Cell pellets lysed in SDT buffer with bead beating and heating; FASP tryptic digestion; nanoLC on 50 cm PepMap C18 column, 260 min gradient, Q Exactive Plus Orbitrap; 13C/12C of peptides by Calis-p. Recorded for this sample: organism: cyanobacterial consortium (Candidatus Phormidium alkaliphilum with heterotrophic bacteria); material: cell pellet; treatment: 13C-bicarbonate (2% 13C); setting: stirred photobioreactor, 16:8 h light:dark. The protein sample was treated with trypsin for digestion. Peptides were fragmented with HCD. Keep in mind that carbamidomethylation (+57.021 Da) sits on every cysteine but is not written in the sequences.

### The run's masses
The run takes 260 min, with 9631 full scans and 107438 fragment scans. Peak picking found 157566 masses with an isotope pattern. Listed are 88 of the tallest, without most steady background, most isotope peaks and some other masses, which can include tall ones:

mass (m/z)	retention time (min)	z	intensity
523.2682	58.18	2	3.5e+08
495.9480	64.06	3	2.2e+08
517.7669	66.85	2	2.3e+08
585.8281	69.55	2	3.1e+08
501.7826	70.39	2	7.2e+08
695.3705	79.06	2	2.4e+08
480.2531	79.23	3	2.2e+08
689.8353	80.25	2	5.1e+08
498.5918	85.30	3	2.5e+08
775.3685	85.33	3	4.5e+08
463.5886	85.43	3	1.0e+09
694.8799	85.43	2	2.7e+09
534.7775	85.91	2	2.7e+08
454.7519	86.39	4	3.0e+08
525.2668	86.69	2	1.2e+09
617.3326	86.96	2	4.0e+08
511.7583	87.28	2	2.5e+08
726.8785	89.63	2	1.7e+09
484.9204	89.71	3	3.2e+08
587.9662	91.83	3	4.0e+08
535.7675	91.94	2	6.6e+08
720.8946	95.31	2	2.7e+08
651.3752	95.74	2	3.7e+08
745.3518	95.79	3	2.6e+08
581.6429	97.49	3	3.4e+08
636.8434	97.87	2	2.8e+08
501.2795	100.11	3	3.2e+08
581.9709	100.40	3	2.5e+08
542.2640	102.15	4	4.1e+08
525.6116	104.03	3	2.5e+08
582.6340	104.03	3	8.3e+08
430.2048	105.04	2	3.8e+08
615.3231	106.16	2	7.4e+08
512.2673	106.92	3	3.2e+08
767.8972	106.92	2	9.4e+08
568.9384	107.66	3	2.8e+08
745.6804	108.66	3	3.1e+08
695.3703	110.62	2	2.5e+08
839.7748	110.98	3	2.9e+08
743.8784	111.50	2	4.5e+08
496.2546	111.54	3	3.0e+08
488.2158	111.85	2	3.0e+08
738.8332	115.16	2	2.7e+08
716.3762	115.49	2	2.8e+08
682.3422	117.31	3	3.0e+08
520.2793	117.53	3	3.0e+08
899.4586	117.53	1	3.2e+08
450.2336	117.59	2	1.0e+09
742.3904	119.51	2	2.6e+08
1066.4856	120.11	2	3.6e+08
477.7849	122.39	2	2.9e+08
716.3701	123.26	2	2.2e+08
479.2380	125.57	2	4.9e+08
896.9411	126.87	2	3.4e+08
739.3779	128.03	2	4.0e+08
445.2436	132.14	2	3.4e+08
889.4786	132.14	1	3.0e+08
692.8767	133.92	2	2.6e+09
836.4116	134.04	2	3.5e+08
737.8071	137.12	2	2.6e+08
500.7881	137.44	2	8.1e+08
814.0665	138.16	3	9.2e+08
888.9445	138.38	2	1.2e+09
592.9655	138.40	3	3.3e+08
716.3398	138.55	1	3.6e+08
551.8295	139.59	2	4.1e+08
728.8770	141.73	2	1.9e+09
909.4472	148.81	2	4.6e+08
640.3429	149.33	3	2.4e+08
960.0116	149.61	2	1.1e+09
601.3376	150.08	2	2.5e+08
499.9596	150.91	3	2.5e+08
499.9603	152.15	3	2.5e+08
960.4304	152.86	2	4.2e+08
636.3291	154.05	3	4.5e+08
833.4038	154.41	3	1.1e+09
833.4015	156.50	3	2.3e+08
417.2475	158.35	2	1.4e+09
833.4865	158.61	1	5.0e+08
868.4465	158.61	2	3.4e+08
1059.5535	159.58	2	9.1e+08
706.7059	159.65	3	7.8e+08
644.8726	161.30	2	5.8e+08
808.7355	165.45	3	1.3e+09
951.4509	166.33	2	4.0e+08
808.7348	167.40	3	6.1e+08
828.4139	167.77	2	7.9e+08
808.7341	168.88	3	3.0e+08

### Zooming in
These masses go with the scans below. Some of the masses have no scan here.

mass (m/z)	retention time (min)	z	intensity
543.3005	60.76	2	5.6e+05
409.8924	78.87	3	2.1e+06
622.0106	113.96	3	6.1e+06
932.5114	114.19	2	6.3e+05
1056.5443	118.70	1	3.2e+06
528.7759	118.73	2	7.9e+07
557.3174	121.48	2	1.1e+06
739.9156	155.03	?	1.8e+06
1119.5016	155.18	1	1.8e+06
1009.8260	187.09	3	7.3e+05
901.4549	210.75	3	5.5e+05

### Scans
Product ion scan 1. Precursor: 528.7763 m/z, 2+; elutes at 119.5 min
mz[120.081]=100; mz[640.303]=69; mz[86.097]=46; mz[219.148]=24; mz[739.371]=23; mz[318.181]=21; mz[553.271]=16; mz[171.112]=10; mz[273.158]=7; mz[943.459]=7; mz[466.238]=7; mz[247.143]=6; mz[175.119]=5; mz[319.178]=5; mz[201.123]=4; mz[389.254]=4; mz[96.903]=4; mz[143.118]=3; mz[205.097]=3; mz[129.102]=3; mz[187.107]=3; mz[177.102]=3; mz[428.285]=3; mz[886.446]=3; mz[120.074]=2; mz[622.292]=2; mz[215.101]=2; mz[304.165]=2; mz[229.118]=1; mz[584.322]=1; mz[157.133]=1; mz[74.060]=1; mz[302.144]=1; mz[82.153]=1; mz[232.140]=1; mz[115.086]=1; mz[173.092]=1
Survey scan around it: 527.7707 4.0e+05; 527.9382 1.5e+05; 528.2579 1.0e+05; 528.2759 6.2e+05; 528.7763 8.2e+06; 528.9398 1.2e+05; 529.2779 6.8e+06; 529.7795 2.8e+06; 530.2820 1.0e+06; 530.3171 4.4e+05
Peak annotations: 86.10 L/I immonium; 120.08 F immonium; 143.12 a2; 171.11 b2; 175.12 y1; 177.10 internal GF-CO; 187.11 internal VS; 205.10 internal GF; 219.15 internal FV-CO; 232.14 y2; 247.14 internal FV; 302.14 y3-NH3; 304.17 internal GFV; 318.18 b3; 466.24 y4; 553.27 y5; 622.29 y6-H2O; 640.30 y6; 739.37 y7; 886.45 y8; 943.46 y9
Sequence: LGFVSSFSGR (confidence 0.99)

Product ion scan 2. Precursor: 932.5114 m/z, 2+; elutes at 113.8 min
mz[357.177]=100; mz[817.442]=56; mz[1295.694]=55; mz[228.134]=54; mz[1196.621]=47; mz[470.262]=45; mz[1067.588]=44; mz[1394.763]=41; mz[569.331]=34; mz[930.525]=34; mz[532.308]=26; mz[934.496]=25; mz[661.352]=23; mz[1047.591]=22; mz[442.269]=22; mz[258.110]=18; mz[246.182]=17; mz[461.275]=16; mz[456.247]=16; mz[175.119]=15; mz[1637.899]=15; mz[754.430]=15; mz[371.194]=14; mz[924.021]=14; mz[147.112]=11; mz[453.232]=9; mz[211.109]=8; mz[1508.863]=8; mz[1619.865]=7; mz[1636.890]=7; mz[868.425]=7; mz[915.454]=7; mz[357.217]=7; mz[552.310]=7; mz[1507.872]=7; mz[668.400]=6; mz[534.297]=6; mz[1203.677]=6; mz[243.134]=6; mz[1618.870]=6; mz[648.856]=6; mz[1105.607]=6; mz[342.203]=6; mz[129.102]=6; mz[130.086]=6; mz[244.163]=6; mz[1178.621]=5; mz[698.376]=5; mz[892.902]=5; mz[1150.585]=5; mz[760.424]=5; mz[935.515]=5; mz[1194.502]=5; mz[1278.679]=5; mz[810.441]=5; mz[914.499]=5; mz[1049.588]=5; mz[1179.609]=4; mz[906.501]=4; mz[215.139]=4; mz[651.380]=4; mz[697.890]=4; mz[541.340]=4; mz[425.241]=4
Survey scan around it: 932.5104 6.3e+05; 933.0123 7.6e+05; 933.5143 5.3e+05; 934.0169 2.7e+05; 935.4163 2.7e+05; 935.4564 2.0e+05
Peak annotations: 129.10 y1-H2O; 130.09 y1-NH3; 147.11 y1; 211.11 b2-NH3; 215.14 internal EI-CO; 228.13 b2; 243.13 internal EI; 246.18 y2; 258.11 internal QE; 342.20 internal EIV; 357.18 b3; 357.22 y3-NH3; 371.19 internal QEI; 442.27 a4; 453.23 b4-NH3; 461.28 y4; 470.26 b4; 532.31 y5; 534.30 y10++; 541.34 a5; 552.31 b5-NH3; 569.33 b5; 651.38 b6-NH3; 661.35 y6; 668.40 b6; 697.89 y13++; 754.43 y14++; 760.42 y7; 810.44 y15-NH3++; 817.44 y8; 906.50 a8; 930.53 y9; 934.50 b8; 1047.59 b9; 1049.59 y10-H2O; 1067.59 y10; 1178.62 y11-H2O; 1179.61 y11-NH3; 1196.62 y11; 1203.68 b11; 1278.68 y12-NH3; 1295.69 y12; 1394.76 y13; 1507.87 y14; 1508.86 y14 isotope; 1618.87 b15; 1619.87 y15-NH3; 1636.89 y15
Sequence: VQEIVVEHLGVEASQVK (confidence 0.99)

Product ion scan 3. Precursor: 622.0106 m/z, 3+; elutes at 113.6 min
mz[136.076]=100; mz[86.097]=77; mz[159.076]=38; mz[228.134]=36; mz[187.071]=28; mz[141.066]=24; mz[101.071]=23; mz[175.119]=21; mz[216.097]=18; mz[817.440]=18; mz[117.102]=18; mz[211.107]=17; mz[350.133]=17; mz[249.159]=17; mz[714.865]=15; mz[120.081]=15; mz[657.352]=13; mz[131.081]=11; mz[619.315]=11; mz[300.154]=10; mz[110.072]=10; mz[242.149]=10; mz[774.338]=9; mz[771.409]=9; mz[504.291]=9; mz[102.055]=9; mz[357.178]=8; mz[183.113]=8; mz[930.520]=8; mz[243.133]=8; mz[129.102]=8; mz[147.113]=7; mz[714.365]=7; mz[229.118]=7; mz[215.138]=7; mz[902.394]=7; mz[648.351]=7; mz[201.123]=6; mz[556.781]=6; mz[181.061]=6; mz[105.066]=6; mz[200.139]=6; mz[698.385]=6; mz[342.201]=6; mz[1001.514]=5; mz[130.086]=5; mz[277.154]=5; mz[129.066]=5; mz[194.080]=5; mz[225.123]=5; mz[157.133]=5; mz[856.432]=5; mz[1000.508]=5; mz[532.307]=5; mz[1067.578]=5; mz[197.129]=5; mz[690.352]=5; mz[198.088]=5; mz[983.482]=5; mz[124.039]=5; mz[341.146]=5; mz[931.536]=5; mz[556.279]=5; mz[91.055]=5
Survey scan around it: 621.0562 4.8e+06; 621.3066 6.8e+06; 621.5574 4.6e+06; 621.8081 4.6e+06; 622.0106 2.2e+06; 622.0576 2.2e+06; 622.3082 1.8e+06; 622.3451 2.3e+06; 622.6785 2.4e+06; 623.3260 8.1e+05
The same neutral mass as scan 2, in a different charge state and at about the same time. The peaks in common include that scan's b2, b3, y1, y5, y8, y9 and y10.
Peak annotations: 86.10 L/I immonium; 101.07 Q immonium; 102.06 E immonium; 110.07 H immonium; 129.10 y1-H2O; 130.09 y1-NH3; 147.11 y1; 200.14 a2; 211.11 b2-NH3; 228.13 b2; 300.15 internal VEA; 342.20 internal EIV; 357.18 b3; 532.31 y5; 648.35 y12++; 817.44 y8; 930.52 y9; 1067.58 y10
Sequence: VQEIVVEHLGVEASQVK (confidence 0.99)

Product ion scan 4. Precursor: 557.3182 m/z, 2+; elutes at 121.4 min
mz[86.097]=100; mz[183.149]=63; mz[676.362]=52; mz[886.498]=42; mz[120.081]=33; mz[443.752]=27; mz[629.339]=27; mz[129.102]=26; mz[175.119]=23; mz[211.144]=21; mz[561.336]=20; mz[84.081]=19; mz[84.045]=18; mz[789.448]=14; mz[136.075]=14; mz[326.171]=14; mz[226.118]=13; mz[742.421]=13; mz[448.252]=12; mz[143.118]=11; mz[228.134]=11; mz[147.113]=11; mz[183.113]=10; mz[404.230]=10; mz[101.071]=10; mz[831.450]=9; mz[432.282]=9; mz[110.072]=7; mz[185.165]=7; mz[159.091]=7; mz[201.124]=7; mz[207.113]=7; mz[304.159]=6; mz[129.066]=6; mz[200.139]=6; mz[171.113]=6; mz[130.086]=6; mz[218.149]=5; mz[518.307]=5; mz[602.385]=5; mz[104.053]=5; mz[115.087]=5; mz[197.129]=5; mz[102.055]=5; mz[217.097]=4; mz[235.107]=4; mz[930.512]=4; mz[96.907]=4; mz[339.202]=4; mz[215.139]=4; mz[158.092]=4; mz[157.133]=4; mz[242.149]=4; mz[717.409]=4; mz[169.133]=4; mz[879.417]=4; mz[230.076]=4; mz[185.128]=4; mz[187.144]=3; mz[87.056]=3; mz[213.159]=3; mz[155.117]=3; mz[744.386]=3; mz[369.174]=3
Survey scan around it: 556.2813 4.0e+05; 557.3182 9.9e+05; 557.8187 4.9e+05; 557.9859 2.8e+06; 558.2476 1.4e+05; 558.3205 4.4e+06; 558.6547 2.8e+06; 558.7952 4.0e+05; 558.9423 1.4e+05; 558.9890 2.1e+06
Peak annotations: 86.10 L/I immonium; 101.07 a2; 129.07 b2; 143.12 internal AV-CO; 158.09 y1-NH3; 169.13 internal VP-CO; 171.11 internal AV; 175.12 y1; 183.11 internal LS-H2O; 183.15 internal PI-CO; 197.13 internal VP; 200.14 a3; 201.12 internal LS; 211.14 internal PI; 228.13 b3; 326.17 internal PID; 443.75 y8++; 448.25 y4; 561.34 y5; 676.36 y6; 789.45 y7; 886.50 y8
Sequence: GAVPIDLSVSR (confidence 0.99)
Apparently also in the isolation window: KFGAPQIVNDGITIAK (3+, m/z 557.99): 147.11 y1; 218.15 y2; 404.23 b4; 432.28 y4; 602.39 y6; 629.34 b6; 717.41 y7; 742.42 b7

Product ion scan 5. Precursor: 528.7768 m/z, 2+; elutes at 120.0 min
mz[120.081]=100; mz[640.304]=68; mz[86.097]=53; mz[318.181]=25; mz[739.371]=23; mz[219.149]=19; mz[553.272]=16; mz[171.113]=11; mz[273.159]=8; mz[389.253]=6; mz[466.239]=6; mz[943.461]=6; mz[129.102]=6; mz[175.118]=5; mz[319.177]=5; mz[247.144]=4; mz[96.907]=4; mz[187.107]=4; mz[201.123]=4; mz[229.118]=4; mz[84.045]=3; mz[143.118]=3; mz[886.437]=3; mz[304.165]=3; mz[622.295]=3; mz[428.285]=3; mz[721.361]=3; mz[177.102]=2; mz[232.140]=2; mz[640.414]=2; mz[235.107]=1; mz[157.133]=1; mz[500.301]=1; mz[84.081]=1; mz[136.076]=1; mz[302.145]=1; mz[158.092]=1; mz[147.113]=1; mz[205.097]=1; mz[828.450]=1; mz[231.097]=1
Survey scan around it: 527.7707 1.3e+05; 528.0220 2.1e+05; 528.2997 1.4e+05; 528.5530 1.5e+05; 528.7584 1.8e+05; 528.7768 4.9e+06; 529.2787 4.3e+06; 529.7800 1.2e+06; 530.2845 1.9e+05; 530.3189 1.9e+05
Same precursor as scan 1. Recurring here: scan 1's y1, y2, y4, y5, y6, y7, y8 and y9.
Peak annotations: 86.10 L/I immonium; 120.08 F immonium; 143.12 a2; 158.09 y1-NH3; 171.11 b2; 175.12 y1; 177.10 internal GF-CO; 187.11 internal VS; 205.10 internal GF; 219.15 internal FV-CO; 232.14 y2; 235.11 internal SF; 247.14 internal FV; 302.15 y3-NH3; 304.17 internal GFV; 318.18 b3; 466.24 y4; 553.27 y5; 622.30 y6-H2O; 640.30 y6; 721.36 y7-H2O; 739.37 y7; 886.44 y8; 943.46 y9
Sequence: LGFVSSFSGR (confidence 0.99)

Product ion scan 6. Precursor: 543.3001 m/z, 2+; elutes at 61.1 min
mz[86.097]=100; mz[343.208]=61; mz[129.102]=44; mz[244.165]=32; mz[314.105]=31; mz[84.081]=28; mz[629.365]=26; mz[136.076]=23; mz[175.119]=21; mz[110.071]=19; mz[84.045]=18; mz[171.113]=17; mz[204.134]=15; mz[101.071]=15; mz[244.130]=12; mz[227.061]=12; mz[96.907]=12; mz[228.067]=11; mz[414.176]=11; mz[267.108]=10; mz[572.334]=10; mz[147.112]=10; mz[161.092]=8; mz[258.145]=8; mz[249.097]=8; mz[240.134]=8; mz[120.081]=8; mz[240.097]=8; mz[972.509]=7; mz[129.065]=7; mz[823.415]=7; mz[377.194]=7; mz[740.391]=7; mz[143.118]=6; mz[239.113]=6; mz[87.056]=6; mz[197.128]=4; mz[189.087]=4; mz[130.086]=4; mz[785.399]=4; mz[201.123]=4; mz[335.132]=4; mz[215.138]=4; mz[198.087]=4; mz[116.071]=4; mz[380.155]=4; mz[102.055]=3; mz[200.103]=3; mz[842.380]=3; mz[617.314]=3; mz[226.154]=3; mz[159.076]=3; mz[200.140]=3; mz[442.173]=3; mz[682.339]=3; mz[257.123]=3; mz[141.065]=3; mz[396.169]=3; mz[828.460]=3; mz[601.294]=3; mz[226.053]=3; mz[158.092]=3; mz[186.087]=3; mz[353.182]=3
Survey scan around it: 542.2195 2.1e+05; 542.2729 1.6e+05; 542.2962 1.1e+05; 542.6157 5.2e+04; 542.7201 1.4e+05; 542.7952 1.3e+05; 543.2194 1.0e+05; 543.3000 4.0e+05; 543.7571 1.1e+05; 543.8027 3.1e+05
Peak annotations: 84.05 Q-NH3 immonium; 84.08 K-NH3 immonium; 86.10 L/I immonium; 101.07 Q immonium; 129.10 y1-H2O; 130.09 y1-NH3; 143.12 a2; 147.11 y1; 171.11 b2; 204.13 y2; 240.13 b3-H2O; 257.12 internal AQG; 258.15 b3; 572.33 y6; 629.37 y7; 740.39 y8-NH3; 828.46 y9; 972.51 y11
Sequence: IGSAQGPTGLGK (confidence 0.99)

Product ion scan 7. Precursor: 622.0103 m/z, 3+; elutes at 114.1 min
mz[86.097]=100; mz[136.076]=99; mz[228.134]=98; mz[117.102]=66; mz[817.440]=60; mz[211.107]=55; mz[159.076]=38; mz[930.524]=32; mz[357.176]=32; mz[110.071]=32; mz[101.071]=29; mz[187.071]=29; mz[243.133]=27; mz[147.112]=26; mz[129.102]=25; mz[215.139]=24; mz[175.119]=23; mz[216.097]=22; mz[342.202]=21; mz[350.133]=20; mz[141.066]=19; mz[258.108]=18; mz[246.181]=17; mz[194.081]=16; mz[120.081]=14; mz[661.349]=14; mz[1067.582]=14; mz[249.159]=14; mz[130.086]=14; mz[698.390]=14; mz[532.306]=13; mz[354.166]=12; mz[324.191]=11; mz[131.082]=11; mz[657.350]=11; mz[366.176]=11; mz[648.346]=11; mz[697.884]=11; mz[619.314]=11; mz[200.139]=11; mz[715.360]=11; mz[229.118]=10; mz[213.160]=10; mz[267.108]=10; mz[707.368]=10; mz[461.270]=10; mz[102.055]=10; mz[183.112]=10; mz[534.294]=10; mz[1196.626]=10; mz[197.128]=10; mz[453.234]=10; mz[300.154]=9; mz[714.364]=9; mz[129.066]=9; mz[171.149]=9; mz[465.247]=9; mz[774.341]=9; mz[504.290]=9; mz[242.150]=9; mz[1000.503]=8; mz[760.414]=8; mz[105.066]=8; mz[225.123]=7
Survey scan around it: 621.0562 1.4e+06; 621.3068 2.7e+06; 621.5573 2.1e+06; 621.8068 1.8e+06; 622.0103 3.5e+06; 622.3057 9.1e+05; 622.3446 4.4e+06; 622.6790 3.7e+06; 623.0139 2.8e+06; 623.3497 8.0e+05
The same neutral mass as scan 2, at another charge and at about the same time. Recurring here: scan 2's y6, y7, y8, y9, y10, y10++, y11 and y13++.
Peak annotations: 86.10 L/I immonium; 101.07 Q immonium; 102.06 E immonium; 110.07 H immonium; 129.10 y1-H2O; 130.09 y1-NH3; 131.08 internal AS-CO; 141.07 internal AS-H2O; 147.11 y1; 159.08 internal AS; 200.14 a2; 211.11 b2-NH3; 213.16 internal IV; 215.14 internal EI-CO; 216.10 internal SQ; 225.12 internal EI-H2O; 228.13 b2; 229.12 internal VE; 243.13 internal EI; 246.18 y2; 258.11 internal QE; 267.11 internal EH; 300.15 internal VEA; 324.19 internal EIV-H2O; 342.20 internal EIV; 357.18 b3; 366.18 internal VEH; 453.23 b4-NH3; 461.27 y4; 465.25 internal VVEH; 532.31 y5; 534.29 y10++; 648.35 y12++; 661.35 y6; 697.88 y13++; 698.39 y13++ isotope; 760.41 y7; 817.44 y8; 930.52 y9; 1067.58 y10; 1196.63 y11
Sequence: VQEIVVEHLGVEASQVK (confidence 0.99)

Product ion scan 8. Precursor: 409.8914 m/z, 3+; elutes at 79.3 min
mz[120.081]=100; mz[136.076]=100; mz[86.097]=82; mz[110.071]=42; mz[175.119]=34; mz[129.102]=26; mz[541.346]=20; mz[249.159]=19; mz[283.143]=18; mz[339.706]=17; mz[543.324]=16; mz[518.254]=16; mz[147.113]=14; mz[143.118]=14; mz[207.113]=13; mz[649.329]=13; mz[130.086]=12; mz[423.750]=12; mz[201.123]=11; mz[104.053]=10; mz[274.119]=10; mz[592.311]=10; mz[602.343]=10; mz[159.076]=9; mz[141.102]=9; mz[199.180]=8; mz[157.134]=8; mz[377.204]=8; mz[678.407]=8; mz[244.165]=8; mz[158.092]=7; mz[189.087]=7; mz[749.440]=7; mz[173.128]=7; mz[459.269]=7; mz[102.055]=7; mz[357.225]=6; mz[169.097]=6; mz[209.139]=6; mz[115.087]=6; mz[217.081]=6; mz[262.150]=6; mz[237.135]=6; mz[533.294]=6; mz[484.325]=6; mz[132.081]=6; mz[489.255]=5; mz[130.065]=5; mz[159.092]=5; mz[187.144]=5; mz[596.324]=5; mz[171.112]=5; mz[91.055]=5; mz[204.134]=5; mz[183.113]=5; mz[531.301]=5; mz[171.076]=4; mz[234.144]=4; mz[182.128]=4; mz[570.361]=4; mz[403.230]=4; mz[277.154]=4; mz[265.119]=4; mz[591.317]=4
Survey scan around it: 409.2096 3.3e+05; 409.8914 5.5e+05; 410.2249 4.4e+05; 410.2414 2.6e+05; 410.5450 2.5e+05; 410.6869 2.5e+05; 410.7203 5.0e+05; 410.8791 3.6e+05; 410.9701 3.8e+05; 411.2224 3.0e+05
Peak annotations: 86.10 L/I immonium; 110.07 H immonium; 120.08 F immonium; 136.08 Y immonium; 141.10 internal AP-CO; 158.09 y1-NH3; 169.10 internal AP; 175.12 y1; 283.14 a2; 339.71 y6++; 423.75 y8++; 459.27 y9++; 484.33 y4; 541.35 y5; 678.41 y6; 749.44 y7
Sequence: FYAPAHGPIVR (confidence 0.99)

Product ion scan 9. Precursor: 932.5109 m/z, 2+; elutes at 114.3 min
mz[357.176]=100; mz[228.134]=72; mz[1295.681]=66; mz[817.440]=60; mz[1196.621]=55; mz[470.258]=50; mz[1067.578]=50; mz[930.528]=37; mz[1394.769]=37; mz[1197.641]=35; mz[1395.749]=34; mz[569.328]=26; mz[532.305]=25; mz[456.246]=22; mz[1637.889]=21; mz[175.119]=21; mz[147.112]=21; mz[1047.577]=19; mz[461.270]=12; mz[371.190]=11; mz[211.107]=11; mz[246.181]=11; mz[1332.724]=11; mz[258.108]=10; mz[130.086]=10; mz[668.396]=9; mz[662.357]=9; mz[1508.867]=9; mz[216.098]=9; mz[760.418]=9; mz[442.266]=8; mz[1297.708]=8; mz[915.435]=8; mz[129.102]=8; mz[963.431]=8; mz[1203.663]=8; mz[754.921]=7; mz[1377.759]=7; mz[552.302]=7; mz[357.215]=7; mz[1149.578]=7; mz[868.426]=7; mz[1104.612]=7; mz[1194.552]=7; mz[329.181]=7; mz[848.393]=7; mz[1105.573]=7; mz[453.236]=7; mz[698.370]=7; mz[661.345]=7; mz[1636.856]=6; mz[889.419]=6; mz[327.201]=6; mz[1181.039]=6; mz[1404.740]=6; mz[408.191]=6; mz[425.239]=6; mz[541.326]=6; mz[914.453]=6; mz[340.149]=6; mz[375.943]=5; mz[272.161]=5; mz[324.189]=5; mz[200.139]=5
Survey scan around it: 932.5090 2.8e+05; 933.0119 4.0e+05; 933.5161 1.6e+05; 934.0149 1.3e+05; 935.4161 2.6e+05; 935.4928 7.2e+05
The same precursor as scan 2. Shared peaks include scan 2's y6, y7, y8, y9, y10, y11, y12 and y13.
Peak annotations: 129.10 y1-H2O; 130.09 y1-NH3; 147.11 y1; 200.14 a2; 211.11 b2-NH3; 216.10 internal SQ; 228.13 b2; 246.18 y2; 258.11 internal QE; 329.18 a3; 340.15 b3-NH3; 357.18 b3; 357.22 y3-NH3; 371.19 internal QEI; 442.27 a4; 453.24 b4-NH3; 461.27 y4; 470.26 b4; 532.31 y5; 552.30 b5-NH3; 569.33 b5; 661.35 y6; 668.40 b6; 760.42 y7; 817.44 y8; 930.53 y9; 1047.58 b9; 1067.58 y10; 1104.61 b10; 1196.62 y11; 1203.66 b11; 1295.68 y12; 1332.72 b12; 1394.77 y13
Sequence: VQEIVVEHLGVEASQVK (confidence 0.99)

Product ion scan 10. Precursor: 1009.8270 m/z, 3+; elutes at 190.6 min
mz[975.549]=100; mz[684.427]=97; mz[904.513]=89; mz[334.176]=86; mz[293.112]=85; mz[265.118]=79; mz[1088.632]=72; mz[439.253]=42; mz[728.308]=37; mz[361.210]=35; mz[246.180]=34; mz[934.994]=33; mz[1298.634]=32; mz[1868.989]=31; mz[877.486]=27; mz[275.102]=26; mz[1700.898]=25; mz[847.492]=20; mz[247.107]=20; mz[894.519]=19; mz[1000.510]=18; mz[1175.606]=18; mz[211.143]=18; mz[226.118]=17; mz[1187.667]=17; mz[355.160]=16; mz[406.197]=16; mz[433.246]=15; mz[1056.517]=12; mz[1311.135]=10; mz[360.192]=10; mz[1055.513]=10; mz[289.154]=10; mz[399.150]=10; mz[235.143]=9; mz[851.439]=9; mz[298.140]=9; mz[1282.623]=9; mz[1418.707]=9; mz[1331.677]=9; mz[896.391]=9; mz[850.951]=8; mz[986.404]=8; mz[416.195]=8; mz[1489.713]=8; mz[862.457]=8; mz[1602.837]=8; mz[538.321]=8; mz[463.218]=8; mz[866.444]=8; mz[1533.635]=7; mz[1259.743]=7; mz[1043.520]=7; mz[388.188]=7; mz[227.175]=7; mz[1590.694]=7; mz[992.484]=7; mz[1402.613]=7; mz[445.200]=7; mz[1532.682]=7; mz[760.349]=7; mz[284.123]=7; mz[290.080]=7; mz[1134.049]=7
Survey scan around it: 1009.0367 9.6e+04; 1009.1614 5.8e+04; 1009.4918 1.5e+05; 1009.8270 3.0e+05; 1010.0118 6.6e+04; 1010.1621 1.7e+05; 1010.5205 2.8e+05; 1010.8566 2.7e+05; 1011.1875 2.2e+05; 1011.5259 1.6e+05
Peak annotations: 211.14 internal PL; 226.12 internal GPA; 227.18 internal IL; 246.18 y2; 265.12 a2; 275.10 b2-H2O; 290.08 internal CE; 293.11 b2; 298.14 internal PAE; 334.18 internal YIG; 355.16 internal GPAE; 361.21 y3; 388.19 b3-H2O; 406.20 b3; 439.25 internal PLID; 463.22 b4; 538.32 internal PLIDV; 684.43 y6; 760.35 b7; 847.49 y7; 904.51 y8; 975.55 y9; 1088.63 y10; 1533.64 b14-H2O
Sequence: EYIGPAEN(deam)GMKEACESGILAGYPLIDVK at M+2 (confidence 0.85); EYIGPAENGMKEACESGILAGYPLIDVK at M+3 (confidence 0.05)

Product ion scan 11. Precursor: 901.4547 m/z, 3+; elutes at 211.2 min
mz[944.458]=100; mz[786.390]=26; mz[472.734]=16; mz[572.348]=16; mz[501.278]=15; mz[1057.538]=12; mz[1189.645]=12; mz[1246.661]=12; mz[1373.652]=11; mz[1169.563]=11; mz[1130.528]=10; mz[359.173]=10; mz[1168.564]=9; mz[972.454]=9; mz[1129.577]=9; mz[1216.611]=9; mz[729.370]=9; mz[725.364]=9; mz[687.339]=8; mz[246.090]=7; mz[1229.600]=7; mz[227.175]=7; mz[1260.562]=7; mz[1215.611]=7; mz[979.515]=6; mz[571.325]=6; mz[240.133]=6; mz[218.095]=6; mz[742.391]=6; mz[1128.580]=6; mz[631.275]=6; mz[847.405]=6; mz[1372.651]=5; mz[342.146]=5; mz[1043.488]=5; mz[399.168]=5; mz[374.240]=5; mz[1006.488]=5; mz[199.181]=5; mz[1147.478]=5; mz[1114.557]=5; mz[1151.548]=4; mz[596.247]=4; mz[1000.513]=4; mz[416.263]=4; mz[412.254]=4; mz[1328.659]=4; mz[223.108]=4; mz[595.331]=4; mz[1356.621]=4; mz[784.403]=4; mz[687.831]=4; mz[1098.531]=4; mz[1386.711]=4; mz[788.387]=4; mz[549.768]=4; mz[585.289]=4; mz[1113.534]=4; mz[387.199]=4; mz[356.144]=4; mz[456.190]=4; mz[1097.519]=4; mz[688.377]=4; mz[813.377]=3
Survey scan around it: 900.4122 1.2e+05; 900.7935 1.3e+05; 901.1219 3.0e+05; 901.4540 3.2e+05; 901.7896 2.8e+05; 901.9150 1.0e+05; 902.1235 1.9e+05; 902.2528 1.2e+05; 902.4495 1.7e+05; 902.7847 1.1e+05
Peak annotations: 199.18 a2; 218.10 internal MN-CO; 227.18 b2; 246.09 internal MN; 356.14 internal PEE; 359.17 internal LMN; 416.26 y4; 472.73 y9++; 571.33 b5; 572.35 y6; 725.36 b7-NH3; 742.39 b7; 847.41 y8; 944.46 y9; 1057.54 y10; 1097.52 b10; 1098.53 b10 isotope; 1128.58 y11; 1129.58 y11 isotope; 1168.56 b11; 1169.56 b11 isotope; 1215.61 y12; 1216.61 y12 isotope; 1372.65 b13; 1373.65 b13 isotope
Sequence: ILMNVGNPEEAFGLSAIPCDGVGLAR at M+2 (confidence 0.99)

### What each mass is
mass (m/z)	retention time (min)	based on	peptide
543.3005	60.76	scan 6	IGSAQGPTGLGK
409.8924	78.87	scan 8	FYAPAHGPIVR
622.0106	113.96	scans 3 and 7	VQEIVVEHLGVEASQVK
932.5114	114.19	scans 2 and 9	VQEIVVEHLGVEASQVK
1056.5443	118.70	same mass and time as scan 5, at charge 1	LGFVSSFSGR
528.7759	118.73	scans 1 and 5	LGFVSSFSGR
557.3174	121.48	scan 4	GAVPIDLSVSR
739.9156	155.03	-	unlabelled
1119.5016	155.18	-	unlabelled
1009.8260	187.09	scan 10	EYIGPAEN(deam)GMKEACESGILAGYPLIDVK at M+2
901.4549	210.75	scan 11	ILMNVGNPEEAFGLSAIPCDGVGLAR at M+2